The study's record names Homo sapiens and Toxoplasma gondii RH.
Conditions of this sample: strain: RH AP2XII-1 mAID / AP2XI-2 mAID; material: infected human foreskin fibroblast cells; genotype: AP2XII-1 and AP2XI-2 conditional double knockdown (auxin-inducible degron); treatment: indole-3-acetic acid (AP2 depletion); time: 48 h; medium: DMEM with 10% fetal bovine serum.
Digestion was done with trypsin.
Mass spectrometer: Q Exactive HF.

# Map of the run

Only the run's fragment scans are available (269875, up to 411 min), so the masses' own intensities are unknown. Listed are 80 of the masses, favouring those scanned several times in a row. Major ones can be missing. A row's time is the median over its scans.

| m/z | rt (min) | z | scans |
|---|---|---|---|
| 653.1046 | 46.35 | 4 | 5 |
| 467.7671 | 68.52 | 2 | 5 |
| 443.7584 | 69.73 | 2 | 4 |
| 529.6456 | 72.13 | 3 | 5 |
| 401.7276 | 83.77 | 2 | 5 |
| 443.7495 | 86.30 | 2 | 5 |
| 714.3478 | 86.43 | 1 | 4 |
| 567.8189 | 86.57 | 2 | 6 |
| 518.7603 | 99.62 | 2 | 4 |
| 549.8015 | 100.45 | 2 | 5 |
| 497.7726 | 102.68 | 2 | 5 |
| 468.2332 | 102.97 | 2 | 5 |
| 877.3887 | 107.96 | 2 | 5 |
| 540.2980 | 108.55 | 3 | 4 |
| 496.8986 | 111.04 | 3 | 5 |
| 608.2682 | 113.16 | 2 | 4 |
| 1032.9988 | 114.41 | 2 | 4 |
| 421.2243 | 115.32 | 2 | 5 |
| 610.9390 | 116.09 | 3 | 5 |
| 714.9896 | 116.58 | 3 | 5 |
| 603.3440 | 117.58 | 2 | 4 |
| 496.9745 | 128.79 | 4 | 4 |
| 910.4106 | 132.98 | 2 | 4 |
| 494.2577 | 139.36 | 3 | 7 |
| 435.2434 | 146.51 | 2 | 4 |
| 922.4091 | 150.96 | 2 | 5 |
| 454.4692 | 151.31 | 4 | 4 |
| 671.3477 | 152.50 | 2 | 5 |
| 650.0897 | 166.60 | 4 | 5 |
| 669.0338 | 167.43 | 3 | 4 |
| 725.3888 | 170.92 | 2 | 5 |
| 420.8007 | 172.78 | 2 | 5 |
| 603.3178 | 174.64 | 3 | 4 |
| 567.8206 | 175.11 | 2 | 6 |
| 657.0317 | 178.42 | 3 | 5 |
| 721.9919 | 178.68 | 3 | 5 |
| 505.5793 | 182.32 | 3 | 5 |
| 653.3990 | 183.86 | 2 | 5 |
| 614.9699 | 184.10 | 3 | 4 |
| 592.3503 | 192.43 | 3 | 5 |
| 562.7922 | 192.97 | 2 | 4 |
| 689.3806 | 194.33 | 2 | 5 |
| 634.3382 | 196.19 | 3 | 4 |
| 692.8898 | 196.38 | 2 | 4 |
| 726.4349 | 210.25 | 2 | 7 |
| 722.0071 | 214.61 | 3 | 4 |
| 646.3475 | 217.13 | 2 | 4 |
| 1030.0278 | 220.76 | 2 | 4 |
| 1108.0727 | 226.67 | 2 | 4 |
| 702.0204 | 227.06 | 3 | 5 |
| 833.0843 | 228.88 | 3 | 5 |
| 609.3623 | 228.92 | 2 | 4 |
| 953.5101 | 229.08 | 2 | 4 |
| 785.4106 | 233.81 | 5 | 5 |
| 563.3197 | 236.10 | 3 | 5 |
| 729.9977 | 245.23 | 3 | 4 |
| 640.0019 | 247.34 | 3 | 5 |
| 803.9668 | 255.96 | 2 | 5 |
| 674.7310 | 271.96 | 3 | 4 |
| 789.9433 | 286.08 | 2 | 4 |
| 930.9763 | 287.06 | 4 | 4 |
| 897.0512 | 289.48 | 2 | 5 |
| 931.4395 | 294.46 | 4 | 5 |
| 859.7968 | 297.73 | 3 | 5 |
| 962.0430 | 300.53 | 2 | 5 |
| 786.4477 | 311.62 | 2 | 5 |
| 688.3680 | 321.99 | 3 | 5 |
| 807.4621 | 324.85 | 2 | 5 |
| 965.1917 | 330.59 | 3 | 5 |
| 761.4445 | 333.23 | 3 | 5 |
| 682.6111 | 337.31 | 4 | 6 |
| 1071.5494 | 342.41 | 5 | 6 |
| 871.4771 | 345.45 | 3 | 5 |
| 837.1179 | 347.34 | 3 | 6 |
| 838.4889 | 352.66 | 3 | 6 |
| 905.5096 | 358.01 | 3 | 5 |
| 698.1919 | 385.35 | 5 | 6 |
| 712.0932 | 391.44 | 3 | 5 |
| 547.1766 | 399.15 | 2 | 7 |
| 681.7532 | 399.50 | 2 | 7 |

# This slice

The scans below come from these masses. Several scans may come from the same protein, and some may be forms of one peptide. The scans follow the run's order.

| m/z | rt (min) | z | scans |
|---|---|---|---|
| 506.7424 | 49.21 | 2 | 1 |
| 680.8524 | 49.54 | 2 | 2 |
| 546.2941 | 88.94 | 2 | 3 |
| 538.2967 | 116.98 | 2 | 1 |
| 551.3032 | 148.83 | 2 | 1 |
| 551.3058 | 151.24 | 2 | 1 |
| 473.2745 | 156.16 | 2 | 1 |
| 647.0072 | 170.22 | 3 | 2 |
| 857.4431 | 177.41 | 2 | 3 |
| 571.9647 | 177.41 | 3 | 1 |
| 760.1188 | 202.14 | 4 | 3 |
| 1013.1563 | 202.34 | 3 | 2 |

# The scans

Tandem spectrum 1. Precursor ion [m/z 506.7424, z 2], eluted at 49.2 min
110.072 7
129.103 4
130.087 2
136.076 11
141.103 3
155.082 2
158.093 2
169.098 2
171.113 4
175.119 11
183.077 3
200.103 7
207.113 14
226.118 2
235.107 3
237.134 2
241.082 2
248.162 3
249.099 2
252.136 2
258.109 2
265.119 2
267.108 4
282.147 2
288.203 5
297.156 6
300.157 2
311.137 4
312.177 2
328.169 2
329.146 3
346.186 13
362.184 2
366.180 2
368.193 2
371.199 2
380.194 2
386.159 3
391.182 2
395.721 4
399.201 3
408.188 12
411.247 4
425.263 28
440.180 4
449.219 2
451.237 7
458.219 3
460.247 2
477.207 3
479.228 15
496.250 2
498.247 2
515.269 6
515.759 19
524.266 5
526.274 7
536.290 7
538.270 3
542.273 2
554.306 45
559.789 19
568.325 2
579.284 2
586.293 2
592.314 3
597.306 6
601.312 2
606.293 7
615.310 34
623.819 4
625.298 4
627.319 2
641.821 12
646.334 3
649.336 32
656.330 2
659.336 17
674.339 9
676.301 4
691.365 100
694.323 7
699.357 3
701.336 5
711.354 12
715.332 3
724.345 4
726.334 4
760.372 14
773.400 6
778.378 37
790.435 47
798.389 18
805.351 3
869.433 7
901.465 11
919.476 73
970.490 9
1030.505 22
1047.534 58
Top candidate: AYEGLAC[Carbamidomethyl]TK
Reliability: 99%
From: SAG-related sequence SRS48K (TGRH88_038640, A0A7J6JZ04, Toxoplasma gondii)
Peak identities:
129.103: y1-H2O
130.087: y1-NH3
136.076: imm. Y
207.113: a2
235.107: b2
248.162: y2
408.188: y3
479.228: y4
592.314: y5
649.336: y6
760.372: y7-H2O
778.378: y7

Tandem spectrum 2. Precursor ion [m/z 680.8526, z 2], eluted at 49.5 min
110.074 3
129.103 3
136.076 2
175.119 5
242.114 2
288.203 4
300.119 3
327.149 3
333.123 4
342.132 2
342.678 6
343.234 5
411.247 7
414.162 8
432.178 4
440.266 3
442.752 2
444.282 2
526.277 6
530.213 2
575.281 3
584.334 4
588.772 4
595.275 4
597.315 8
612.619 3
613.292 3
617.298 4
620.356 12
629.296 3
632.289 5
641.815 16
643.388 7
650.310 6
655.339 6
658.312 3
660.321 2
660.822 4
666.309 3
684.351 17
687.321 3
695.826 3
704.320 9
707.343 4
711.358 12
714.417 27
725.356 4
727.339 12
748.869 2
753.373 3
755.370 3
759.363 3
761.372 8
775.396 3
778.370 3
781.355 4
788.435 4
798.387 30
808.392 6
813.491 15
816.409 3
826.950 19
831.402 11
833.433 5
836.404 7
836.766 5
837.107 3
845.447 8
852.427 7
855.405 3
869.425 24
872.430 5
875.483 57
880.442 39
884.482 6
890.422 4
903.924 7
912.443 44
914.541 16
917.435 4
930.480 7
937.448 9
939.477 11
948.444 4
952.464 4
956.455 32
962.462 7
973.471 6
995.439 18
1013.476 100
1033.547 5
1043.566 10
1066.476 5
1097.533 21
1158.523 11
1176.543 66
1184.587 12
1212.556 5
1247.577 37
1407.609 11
Top candidate: STEETVAAQTPVK
Reliability: 75%
From: SAG-related sequence SRS48K (TGRH88_038640, A0A7J6JZ04, Toxoplasma gondii), if the peptide is right
Peak identities:
129.103: y1-H2O
300.119: b3-H2O
343.234: y3
444.282: y4
530.213: b5-H2O
643.388: y6
714.417: y7
813.491: y8
914.541: y9
917.435: b9
1043.566: y10
1097.533: b11-H2O

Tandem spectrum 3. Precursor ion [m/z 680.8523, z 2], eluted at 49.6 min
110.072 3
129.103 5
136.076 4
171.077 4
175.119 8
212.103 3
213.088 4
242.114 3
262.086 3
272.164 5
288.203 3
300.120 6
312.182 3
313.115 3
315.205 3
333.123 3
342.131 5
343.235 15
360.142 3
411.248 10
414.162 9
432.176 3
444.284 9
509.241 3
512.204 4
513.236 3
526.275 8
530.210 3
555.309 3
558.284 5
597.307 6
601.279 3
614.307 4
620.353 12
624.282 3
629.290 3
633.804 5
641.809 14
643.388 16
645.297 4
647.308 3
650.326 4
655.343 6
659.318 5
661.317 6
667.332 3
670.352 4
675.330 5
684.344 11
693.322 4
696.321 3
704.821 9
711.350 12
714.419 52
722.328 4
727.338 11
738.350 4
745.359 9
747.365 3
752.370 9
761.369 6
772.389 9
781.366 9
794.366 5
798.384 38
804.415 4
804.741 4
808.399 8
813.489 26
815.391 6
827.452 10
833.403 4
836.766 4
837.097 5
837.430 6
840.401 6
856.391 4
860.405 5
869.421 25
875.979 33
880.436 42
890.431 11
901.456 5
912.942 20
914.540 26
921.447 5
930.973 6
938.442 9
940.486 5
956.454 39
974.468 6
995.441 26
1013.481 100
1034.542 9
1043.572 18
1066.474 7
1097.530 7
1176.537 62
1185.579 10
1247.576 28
Top candidate: STEETVAAQTPVK
Reliability: 99%
From: SAG-related sequence SRS48K (TGRH88_038640, A0A7J6JZ04, Toxoplasma gondii)
Peak identities:
129.103: y1-H2O
171.077: b2-H2O
300.120: b3-H2O
343.235: y3
444.284: y4
530.210: b5-H2O
555.309: y5-NH3
629.290: b6-H2O
643.388: y6
714.419: y7
813.489: y8
914.540: y9
1043.572: y10
1097.530: b11-H2O

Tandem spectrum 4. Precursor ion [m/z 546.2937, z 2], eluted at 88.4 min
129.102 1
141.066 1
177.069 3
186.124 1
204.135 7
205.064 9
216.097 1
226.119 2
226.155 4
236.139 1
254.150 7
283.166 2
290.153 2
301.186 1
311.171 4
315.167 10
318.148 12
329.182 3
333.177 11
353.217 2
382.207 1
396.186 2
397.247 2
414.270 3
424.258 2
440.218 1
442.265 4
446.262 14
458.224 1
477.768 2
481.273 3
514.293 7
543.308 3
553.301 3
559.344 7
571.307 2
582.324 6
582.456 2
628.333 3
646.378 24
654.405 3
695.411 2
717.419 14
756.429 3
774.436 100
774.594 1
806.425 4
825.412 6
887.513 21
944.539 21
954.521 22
Top candidate: M[Oxidation]GLGASLLEGK
Reliability: 99%
From: SAG-related sequence SRS48K (TGRH88_038640, A0A7J6JZ04, Toxoplasma gondii)
Peak identities:
129.102: y1-H2O
141.066: b2-CH4SO
177.069: a2
186.124: y2-H2O
204.135: y2
205.064: b2
216.097: int. GAS
254.150: b3-CH4SO
290.153: a3
311.171: b4-CH4SO
315.167: y3-H2O
318.148: b3
329.182: int. LGAS
333.177: y3
382.207: b5-CH4SO
446.262: y4
514.293: parent-CH4SO 2+
559.344: y5
582.324: b7-CH4SO
646.378: y6
695.411: b8-CH4SO
717.419: y7
756.429: y8-H2O
774.436: y8
887.513: y9
944.539: y10

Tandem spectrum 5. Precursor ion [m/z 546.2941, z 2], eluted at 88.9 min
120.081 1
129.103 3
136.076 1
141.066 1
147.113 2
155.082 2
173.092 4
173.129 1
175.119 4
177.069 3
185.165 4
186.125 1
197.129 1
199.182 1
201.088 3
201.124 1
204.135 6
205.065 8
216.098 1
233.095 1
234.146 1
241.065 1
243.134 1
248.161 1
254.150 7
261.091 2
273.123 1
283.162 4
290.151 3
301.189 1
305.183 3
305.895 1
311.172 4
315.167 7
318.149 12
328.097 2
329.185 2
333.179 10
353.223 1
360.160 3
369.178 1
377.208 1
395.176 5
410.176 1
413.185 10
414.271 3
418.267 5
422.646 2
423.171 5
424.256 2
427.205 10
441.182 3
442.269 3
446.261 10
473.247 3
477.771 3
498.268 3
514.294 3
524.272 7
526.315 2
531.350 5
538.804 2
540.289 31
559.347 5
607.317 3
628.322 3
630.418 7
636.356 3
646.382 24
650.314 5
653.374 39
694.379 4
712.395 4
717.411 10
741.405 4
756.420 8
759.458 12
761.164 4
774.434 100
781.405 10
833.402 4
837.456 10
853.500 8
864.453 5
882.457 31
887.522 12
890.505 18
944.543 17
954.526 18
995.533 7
Same precursor as scan 4. Recurring here: that scan's y3, y4, y5, y6, y7, y8, y9 and y10.
Top candidate: M[Oxidation]GLGASLLEGK
Reliability: 99%
From: SAG-related sequence SRS48K (TGRH88_038640, A0A7J6JZ04, Toxoplasma gondii)
Peak identities:
129.103: y1-H2O
141.066: b2-CH4SO
147.113: y1
177.069: a2
186.125: y2-H2O
204.135: y2
205.065: b2
216.098: int. GAS
254.150: b3-CH4SO
290.151: a3
311.172: b4-CH4SO
315.167: y3-H2O
318.149: b3
329.185: int. LGAS
333.179: y3
446.261: y4
514.294: parent-CH4SO 2+
559.347: y5
646.382: y6
717.411: y7
741.405: b8-H2O
756.420: y8-H2O
774.434: y8
887.522: y9
944.543: y10

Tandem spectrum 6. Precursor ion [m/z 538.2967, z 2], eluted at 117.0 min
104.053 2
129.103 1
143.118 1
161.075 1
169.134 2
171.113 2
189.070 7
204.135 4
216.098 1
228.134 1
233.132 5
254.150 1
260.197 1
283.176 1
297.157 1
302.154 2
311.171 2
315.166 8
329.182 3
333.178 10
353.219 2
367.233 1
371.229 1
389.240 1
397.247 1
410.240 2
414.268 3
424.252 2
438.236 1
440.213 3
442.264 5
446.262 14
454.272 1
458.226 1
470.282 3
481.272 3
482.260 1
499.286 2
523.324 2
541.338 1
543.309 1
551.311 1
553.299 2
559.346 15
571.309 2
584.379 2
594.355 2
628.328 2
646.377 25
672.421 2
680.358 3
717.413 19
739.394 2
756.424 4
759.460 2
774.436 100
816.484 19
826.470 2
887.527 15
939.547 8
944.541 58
Against scan 4, this peptide measures about 15.99 Da lighter. Shared peaks include that scan's y3, y4, y5, y6, y7, y8, y9 and y10. Shifted by that mass: that scan's b2 to 189.070, b3 to 302.154.
Top candidate: MGLGASLLEGK
Reliability: 99%
From: SAG-related sequence SRS48K (TGRH88_038640, A0A7J6JZ04, Toxoplasma gondii)
Peak identities:
104.053: imm. M
129.103: y1-H2O
143.118: int. GL-CO
161.075: a2
171.113: int. GL
189.070: b2
204.135: y2
216.098: int. GAS
228.134: int. GLG
302.154: b3
315.166: y3-H2O
329.182: int. LGAS
333.178: y3
446.262: y4
541.338: y5-H2O
559.346: y5
646.377: y6
717.413: y7
756.424: y8-H2O
774.436: y8
887.527: y9
944.541: y10

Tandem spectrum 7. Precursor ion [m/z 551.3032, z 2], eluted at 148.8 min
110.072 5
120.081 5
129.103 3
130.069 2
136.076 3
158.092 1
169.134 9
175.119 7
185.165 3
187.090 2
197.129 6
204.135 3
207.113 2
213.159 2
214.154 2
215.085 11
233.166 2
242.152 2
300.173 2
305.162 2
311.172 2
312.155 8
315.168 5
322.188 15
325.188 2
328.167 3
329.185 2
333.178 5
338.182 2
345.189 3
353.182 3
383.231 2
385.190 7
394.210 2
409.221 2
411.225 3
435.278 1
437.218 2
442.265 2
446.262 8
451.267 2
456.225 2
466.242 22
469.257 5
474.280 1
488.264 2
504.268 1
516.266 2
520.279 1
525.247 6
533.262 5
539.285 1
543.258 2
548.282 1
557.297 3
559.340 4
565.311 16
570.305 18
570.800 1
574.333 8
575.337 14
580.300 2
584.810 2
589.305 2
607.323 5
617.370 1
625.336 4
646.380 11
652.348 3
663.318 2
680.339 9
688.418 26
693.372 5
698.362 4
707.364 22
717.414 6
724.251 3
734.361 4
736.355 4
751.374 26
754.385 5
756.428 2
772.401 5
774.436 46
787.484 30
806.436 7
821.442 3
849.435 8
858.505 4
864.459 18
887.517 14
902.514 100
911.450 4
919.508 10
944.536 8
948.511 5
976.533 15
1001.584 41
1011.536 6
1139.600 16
Compared with scan 6, the neutral mass is about 26.01 Da heavier. Recurring here: that scan's y3, y4, y5, y6, y7, y8, y9 and y10. Shifted by that mass: scan 6's b2 to 215.085, b3 to 328.167.
Top candidate: [Delta:H(2)C(2)]-MGLGASLLEGK
Reliability: 90%
From: SAG-related sequence SRS48K (TGRH88_038640, A0A7J6JZ04, Toxoplasma gondii)
Peak identities:
129.103: y1-H2O
130.069: a1
187.090: a2
204.135: y2
215.085: b2
300.173: a3
315.168: y3-H2O
328.167: b3
333.178: y3
385.190: b4
446.262: y4
456.225: b5
525.247: b6-H2O
543.258: b6
559.340: y5
646.380: y6
717.414: y7
756.428: y8-H2O
774.436: y8
887.517: y9
944.536: y10

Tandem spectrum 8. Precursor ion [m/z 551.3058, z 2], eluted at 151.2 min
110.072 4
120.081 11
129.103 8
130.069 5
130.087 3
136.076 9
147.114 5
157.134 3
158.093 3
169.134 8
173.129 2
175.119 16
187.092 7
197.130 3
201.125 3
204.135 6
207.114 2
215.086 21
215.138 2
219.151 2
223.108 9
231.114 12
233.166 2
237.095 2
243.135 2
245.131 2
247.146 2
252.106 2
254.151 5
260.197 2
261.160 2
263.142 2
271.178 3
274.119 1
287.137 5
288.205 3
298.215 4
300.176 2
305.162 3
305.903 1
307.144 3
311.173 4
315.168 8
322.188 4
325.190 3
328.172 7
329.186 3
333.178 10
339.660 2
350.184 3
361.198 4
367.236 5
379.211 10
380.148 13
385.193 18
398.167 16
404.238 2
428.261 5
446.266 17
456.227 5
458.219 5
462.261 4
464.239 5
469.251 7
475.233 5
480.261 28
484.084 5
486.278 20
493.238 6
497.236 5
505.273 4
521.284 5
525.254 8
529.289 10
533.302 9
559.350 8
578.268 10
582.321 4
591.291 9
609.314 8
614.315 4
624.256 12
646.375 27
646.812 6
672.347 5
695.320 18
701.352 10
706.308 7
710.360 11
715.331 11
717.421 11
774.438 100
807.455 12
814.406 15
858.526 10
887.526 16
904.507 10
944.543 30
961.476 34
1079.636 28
Same precursor as scan 7, but 2 min later. Shared peaks include scan 7's y3, y4, y5, y6, y7, y8, y9 and y10.
Top candidate: [Delta:H(2)C(2)]-MGLGASLLEGK
Reliability: 90%
From: SAG-related sequence SRS48K (TGRH88_038640, A0A7J6JZ04, Toxoplasma gondii)
Peak identities:
129.103: y1-H2O
130.069: a1
130.087: y1-NH3
147.114: y1
187.092: a2
204.135: y2
215.086: b2
300.176: a3
315.168: y3-H2O
328.172: b3
329.186: int. LGAS
333.178: y3
379.211: y8-NH3 2+
385.193: b4
446.266: y4
456.227: b5
525.254: b6-H2O
559.350: y5
646.375: y6
717.421: y7
774.438: y8
887.526: y9
944.543: y10

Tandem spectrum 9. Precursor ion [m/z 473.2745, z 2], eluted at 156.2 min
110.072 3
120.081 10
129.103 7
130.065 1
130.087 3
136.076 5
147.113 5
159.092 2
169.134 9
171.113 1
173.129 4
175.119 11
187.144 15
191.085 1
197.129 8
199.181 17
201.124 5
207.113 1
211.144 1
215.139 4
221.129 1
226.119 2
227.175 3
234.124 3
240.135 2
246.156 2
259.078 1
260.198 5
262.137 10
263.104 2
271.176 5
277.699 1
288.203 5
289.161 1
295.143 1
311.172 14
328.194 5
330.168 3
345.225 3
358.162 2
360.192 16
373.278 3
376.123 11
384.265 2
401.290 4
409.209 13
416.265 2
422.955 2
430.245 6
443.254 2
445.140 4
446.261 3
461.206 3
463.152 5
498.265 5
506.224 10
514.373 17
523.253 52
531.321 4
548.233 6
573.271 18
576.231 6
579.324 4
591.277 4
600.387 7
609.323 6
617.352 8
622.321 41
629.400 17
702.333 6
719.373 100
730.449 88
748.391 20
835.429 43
Top candidate: LLPVNFDK
Reliability: 99%
From: SAG-related sequence SRS48K (TGRH88_038640, A0A7J6JZ04, Toxoplasma gondii)
Peak identities:
120.081: imm. F
129.103: y1-H2O
130.087: y1-NH3
147.113: y1
199.181: a2
227.175: b2
262.137: y2
311.172: int. PVN
360.192: y6 2+
409.209: y3
506.224: y4-NH3
523.253: y4
573.271: int. PVNFD
622.321: y5
719.373: y6
Probably mixed in: TLTDLLLR/2 at m/z 472.79, with y1 175.119, b2 215.139, y2 288.203, y3 401.290, y4 514.373, y5 629.400, y6 730.449

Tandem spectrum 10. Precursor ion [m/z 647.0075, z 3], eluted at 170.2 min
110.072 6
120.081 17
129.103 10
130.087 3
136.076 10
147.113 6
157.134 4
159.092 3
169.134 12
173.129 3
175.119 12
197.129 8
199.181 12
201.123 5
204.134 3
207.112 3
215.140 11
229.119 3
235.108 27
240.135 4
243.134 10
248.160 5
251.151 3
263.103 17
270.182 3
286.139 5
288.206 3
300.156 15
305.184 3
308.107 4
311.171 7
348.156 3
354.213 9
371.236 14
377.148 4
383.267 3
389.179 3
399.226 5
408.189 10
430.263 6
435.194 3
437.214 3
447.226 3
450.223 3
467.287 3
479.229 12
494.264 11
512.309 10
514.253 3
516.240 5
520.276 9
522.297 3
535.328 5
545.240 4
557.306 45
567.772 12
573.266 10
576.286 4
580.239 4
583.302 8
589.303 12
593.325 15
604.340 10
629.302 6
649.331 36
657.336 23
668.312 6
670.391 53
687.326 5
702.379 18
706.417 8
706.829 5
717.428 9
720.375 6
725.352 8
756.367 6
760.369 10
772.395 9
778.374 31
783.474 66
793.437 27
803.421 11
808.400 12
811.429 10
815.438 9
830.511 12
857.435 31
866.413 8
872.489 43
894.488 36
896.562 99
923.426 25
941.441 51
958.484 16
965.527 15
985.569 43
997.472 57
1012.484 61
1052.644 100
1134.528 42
Relative to scan 1, the neutral mass is about 926.53 Da heavier. Recurring here: scan 1's y2, y3, y4, y6 and y7.
Top candidate: LLPVNFDKAYEGLAC[Carbamidomethyl]TK
Reliability: 99%
From: SAG-related sequence SRS48K (TGRH88_038640, A0A7J6JZ04, Toxoplasma gondii)
Peak identities:
120.081: imm. F
129.103: y1-H2O
130.087: y1-NH3
136.076: imm. Y
147.113: y1
199.181: a2
248.160: y2
300.156: int. EGL
311.171: int. PVN
377.148: int. NFD
408.189: y3
479.229: y4
573.266: int. PVNFD
649.331: y6
760.369: y7-H2O
778.374: y7
808.400: y14 2+
923.426: y8-H2O
941.441: y8
1012.484: y9

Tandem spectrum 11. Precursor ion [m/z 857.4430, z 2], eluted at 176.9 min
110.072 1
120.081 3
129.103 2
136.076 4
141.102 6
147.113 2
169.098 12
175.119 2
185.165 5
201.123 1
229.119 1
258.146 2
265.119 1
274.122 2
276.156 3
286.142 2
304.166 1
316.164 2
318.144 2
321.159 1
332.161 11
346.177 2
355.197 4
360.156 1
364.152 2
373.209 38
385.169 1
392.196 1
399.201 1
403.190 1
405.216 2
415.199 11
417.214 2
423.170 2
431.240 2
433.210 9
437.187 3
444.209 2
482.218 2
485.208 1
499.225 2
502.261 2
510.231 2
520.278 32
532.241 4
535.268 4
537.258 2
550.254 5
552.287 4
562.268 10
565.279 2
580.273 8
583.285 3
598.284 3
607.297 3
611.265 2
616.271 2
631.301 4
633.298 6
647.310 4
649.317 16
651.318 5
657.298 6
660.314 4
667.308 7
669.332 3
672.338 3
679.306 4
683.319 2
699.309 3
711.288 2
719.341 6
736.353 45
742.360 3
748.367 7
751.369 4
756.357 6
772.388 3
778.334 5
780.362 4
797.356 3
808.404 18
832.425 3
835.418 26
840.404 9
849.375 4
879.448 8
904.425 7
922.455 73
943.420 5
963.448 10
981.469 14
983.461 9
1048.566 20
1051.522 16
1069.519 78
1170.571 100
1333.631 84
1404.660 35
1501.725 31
Top candidate: VLPAYTFSVSEFPEK
Reliability: 99%
From: SAG-related sequence SRS48K (TGRH88_038640, A0A7J6JZ04, Toxoplasma gondii)
Peak identities:
120.081: imm. F
129.103: y1-H2O
136.076: imm. Y
141.102: int. PA-CO
147.113: y1
169.098: int. PA
185.165: a2
258.146: y2-H2O
265.119: int. YT
276.156: y2
332.161: int. PAY
355.197: y3-H2O
364.152: int. SEF
373.209: y3
433.210: int. PAYT
502.261: y4-H2O
520.278: y4
535.268: y9 2+
649.317: y5
667.308: int. PAYTFS
736.353: y6
742.360: y13-H2O 2+
751.369: y13 2+
835.418: y7
922.455: y8
1051.522: y9-H2O
1069.519: y9
1170.571: y10
1333.631: y11
1404.660: y12
1501.725: y13

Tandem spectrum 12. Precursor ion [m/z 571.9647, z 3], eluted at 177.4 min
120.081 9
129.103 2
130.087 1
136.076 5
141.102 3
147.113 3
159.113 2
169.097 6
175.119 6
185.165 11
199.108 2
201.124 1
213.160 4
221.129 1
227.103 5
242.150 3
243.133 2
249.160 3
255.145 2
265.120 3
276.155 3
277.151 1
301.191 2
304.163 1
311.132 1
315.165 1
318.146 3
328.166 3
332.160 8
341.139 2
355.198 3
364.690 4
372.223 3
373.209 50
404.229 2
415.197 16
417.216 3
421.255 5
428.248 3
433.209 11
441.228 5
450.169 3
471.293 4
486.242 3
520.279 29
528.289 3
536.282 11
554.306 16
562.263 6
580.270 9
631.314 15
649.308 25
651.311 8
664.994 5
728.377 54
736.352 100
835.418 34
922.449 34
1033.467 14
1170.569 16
Same neutral mass as scan 11, in a different charge state. Recurring here: that scan's y1, y2, y3, y4, y6, y7, y8 and y10.
Top candidate: VLPAYTFSVSEFPEK
Reliability: 99%
From: SAG-related sequence SRS48K (TGRH88_038640, A0A7J6JZ04, Toxoplasma gondii)
Peak identities:
120.081: imm. F
129.103: y1-H2O
130.087: y1-NH3
136.076: imm. Y
141.102: int. PA-CO
147.113: y1
169.097: int. PA
185.165: a2
199.108: int. PE-CO
213.160: b2
227.103: int. PE
265.120: int. YT
276.155: y2
332.160: int. PAY
355.198: y3-H2O
373.209: y3
433.209: int. PAYT
520.279: y4
631.314: y5-H2O
736.352: y6
835.418: y7
922.449: y8
1170.569: y10

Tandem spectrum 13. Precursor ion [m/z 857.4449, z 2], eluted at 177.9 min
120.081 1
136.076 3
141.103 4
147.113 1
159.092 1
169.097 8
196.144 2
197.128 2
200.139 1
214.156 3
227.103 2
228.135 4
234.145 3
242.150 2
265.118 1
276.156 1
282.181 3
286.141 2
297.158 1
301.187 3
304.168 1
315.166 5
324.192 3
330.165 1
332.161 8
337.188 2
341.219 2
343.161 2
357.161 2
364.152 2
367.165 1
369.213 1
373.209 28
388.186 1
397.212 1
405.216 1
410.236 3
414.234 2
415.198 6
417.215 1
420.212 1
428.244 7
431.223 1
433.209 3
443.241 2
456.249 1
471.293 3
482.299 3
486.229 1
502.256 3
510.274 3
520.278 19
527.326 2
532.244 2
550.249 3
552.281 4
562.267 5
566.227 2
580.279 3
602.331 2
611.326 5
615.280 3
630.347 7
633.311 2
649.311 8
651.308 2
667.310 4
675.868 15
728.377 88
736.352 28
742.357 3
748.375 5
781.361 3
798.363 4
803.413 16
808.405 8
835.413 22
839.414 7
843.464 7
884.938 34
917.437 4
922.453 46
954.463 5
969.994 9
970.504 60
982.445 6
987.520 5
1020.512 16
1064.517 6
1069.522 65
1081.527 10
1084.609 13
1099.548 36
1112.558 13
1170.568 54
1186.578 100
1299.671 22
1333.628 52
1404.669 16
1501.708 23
Same neutral mass as scan 12, at another charge. Recurring here: that scan's y1, y2, y3, y4, y6, y7, y8 and y10.
Top candidate: VLPAYTFSVSEFPEK
Reliability: 99%
From: SAG-related sequence SRS48K (TGRH88_038640, A0A7J6JZ04, Toxoplasma gondii)
Peak identities:
120.081: imm. F
136.076: imm. Y
147.113: y1
276.156: y2
282.181: int. LPA
332.161: int. PAY
364.152: int. SEF
373.209: y3
433.209: int. PAYT
520.278: y4
580.279: int. PAYTF
667.310: int. PAYTFS
736.352: y6
742.357: y13-H2O 2+
835.413: y7
922.453: y8
1069.522: y9
1170.568: y10
1333.628: y11
1404.669: y12

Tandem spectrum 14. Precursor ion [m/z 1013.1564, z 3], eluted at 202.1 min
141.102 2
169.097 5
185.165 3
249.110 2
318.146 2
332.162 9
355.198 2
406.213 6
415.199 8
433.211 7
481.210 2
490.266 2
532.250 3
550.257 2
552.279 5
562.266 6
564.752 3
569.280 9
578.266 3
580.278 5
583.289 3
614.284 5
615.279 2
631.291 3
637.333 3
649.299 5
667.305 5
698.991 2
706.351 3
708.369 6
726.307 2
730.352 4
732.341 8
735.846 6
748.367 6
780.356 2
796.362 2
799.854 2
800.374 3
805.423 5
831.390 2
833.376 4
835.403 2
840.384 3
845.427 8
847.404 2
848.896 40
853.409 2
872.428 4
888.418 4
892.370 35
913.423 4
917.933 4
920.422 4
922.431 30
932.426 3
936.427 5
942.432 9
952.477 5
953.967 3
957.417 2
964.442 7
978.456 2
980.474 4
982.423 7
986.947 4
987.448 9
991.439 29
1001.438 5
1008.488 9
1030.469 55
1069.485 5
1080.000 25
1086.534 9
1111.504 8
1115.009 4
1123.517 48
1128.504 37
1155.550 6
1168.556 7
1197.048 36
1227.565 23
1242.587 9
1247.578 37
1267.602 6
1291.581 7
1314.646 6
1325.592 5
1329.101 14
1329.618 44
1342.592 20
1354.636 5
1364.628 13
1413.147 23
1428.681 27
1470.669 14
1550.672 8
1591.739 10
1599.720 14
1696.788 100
Compared with scan 13, this peptide measures about 1323.57 Da heavier. Moved by the same mass: that scan's y1 to 1470.669 (y11 here), y2 to 1599.720 (y12 here), y3 to 1696.788 (y13 here).
Top candidate: VLPAYTFSVSEFPEKDVHVC[Carbamidomethyl]YYC[Carbamidomethyl]VK
Reliability: 99%
From: SAG-related sequence SRS48K (TGRH88_038640, A0A7J6JZ04, Toxoplasma gondii)
Peak identities:
141.102: int. PA-CO
169.097: int. PA
185.165: a2
332.162: int. PAY
355.198: int. PEK
406.213: y3
433.211: int. PAYT
564.752: y8 2+
569.280: y4
580.278: int. PAYTF
614.284: y9 2+
667.305: int. PAYTFS
706.351: int. PEKDVH
732.341: y5
735.846: y11 2+
800.374: y12 2+
840.384: y13-NH3 2+
848.896: y13 2+
892.370: y6
913.423: y14-H2O 2+
922.431: y14 2+
942.432: y23 3+
986.947: y15 2+
987.448: y15 2+ iso1
991.439: y7
1030.469: y16 2+
1080.000: y17 2+
1115.009: y18-NH3 2+
1123.517: y18 2+
1128.504: y8
1197.048: y19 2+
1227.565: y9
1247.578: y20 2+
1329.101: y21 2+
1342.592: y10
1364.628: y22 2+
1413.147: y23 2+
1470.669: y11
1599.720: y12
1696.788: y13

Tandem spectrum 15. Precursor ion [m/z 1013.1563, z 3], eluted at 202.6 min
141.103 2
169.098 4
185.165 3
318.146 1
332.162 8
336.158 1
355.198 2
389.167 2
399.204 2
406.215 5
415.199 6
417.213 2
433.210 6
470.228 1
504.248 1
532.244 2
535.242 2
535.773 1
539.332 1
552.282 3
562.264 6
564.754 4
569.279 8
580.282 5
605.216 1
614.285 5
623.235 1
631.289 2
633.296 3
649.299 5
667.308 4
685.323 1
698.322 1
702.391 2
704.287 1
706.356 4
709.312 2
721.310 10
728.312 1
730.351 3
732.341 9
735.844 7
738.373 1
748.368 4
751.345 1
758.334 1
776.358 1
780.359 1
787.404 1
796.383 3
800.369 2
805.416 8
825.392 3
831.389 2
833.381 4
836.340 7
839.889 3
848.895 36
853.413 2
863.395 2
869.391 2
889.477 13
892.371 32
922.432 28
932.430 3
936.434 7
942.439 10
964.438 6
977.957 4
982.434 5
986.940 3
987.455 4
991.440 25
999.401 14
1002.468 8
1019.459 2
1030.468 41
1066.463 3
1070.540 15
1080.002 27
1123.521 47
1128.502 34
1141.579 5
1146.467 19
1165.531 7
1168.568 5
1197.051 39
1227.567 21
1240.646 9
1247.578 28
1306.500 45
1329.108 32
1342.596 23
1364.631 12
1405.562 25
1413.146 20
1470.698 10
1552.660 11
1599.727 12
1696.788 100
Same precursor as scan 14. Recurring here: scan 14's y17 2+, y18 2+, y19 2+, y20 2+, y21 2+, y22 2+, y23 2+ and y23 3+.
Top candidate: VLPAYTFSVSEFPEKDVHVC[Carbamidomethyl]YYC[Carbamidomethyl]VK
Reliability: 99%
From: SAG-related sequence SRS48K (TGRH88_038640, A0A7J6JZ04, Toxoplasma gondii)
Peak identities:
141.103: int. PA-CO
169.098: int. PA
185.165: a2
318.146: int. AYT-H2O
332.162: int. PAY
336.158: int. AYT
355.198: int. PEK
406.215: y3
433.210: int. PAYT
470.228: int. PEKD
564.754: y8 2+
569.279: y4
580.282: int. PAYTF
614.285: y9 2+
667.308: int. PAYTFS
706.356: int. PEKDVH
732.341: y5
735.844: y11 2+
800.369: y12 2+
839.889: y13-H2O 2+
848.895: y13 2+
892.371: y6
922.432: y14 2+
942.439: y23 3+
977.957: y15-H2O 2+
991.440: y7
1030.468: y16 2+
1080.002: y17 2+
1123.521: y18 2+
1128.502: y8
1197.051: y19 2+
1227.567: y9
1247.578: y20 2+
1329.108: y21 2+
1342.596: y10
1364.631: y22 2+
1413.146: y23 2+
1470.698: y11
1599.727: y12
1696.788: y13

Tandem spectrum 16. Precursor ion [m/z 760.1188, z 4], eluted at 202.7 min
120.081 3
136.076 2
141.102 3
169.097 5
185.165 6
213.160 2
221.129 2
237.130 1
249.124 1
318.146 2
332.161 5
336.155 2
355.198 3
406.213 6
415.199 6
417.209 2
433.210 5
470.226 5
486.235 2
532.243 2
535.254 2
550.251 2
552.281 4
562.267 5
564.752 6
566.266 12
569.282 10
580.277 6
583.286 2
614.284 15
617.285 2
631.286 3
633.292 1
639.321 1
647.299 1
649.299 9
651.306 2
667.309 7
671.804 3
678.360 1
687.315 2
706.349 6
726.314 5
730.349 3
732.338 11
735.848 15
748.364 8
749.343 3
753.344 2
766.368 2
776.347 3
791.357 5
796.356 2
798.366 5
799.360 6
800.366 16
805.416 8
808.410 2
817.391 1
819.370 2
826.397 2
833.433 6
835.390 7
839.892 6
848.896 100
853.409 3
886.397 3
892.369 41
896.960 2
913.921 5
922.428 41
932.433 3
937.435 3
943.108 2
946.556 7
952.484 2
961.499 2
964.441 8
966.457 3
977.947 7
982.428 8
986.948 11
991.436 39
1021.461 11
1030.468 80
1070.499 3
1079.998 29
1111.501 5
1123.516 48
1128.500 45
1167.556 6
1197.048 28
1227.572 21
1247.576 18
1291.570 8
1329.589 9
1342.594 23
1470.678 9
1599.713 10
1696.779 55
The same neutral mass as scan 15, at another charge and at about the same time. The peaks in common include that scan's y13, y13 2+, y14 2+, y16 2+, y17 2+, y18 2+, y19 2+ and y20 2+.
Top candidate: VLPAYTFSVSEFPEKDVHVC[Carbamidomethyl]YYC[Carbamidomethyl]VK
Reliability: 99%
From: SAG-related sequence SRS48K (TGRH88_038640, A0A7J6JZ04, Toxoplasma gondii)
Peak identities:
120.081: imm. F
136.076: imm. Y
141.102: int. PA-CO
169.097: int. PA
185.165: a2
213.160: b2
221.129: int. TF-CO
249.124: int. TF
318.146: int. AYT-H2O
332.161: int. PAY
336.155: int. AYT
355.198: int. PEK
406.213: y3
433.210: int. PAYT
470.226: int. PEKD
564.752: y8 2+
566.266: y13 3+
569.282: y4
580.277: int. PAYTF
614.284: y9 2+
667.309: int. PAYTFS
671.804: y10 2+
687.315: y16 3+
706.349: int. PEKDVH
732.338: y5
735.848: y11 2+
749.343: y18 3+
791.357: y12-H2O 2+
798.366: y19 3+
800.366: y12 2+
839.892: y13-H2O 2+
848.896: y13 2+
886.397: y21 3+
892.369: y6
913.921: y14-NH3 2+
922.428: y14 2+
964.441: b24 3+
977.947: y15-H2O 2+
986.948: y15 2+
991.436: y7
1021.461: y16-H2O 2+
1030.468: y16 2+
1079.998: y17 2+
1123.516: y18 2+
1128.500: y8
1197.048: y19 2+
1227.572: y9
1247.576: y20 2+
1342.594: y10
1470.678: y11
1599.713: y12
1696.779: y13

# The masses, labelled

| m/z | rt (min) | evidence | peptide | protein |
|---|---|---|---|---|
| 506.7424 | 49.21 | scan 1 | AYEGLAC[Carbamidomethyl]TK | SAG-related sequence SRS48K (A0A7J6JZ04) |
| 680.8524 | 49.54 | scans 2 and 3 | STEETVAAQTPVK | SAG-related sequence SRS48K (A0A7J6JZ04) |
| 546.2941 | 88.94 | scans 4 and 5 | M[Oxidation]GLGASLLEGK | SAG-related sequence SRS48K (A0A7J6JZ04) |
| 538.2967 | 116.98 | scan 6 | MGLGASLLEGK | SAG-related sequence SRS48K (A0A7J6JZ04) |
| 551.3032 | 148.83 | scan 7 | [Delta:H(2)C(2)]-MGLGASLLEGK | SAG-related sequence SRS48K (A0A7J6JZ04) |
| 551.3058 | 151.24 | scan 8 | [Delta:H(2)C(2)]-MGLGASLLEGK | SAG-related sequence SRS48K (A0A7J6JZ04) |
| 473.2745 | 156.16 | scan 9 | LLPVNFDK | SAG-related sequence SRS48K (A0A7J6JZ04) |
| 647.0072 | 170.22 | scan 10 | LLPVNFDKAYEGLAC[Carbamidomethyl]TK | SAG-related sequence SRS48K (A0A7J6JZ04) |
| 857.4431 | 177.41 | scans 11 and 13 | VLPAYTFSVSEFPEK | SAG-related sequence SRS48K (A0A7J6JZ04) |
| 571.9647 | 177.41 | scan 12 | VLPAYTFSVSEFPEK | SAG-related sequence SRS48K (A0A7J6JZ04) |
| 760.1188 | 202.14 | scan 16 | VLPAYTFSVSEFPEKDVHVC[Carbamidomethyl]YYC[Carbamidomethyl]VK | SAG-related sequence SRS48K (A0A7J6JZ04) |
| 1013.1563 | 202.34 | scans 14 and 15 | VLPAYTFSVSEFPEKDVHVC[Carbamidomethyl]YYC[Carbamidomethyl]VK | SAG-related sequence SRS48K (A0A7J6JZ04) |

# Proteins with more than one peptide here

- Scans 1, 3, 4, 5, 6, 7, 8, 9, 10, 11, 12, 13, 14, 15 and 16: 7 peptides of SAG-related sequence SRS48K (TGRH88_038640, A0A7J6JZ04, Toxoplasma gondii). These scans cover residues 221-237, 244-254 and 275-312 of its 373 residues. Scan 2 may belong here too.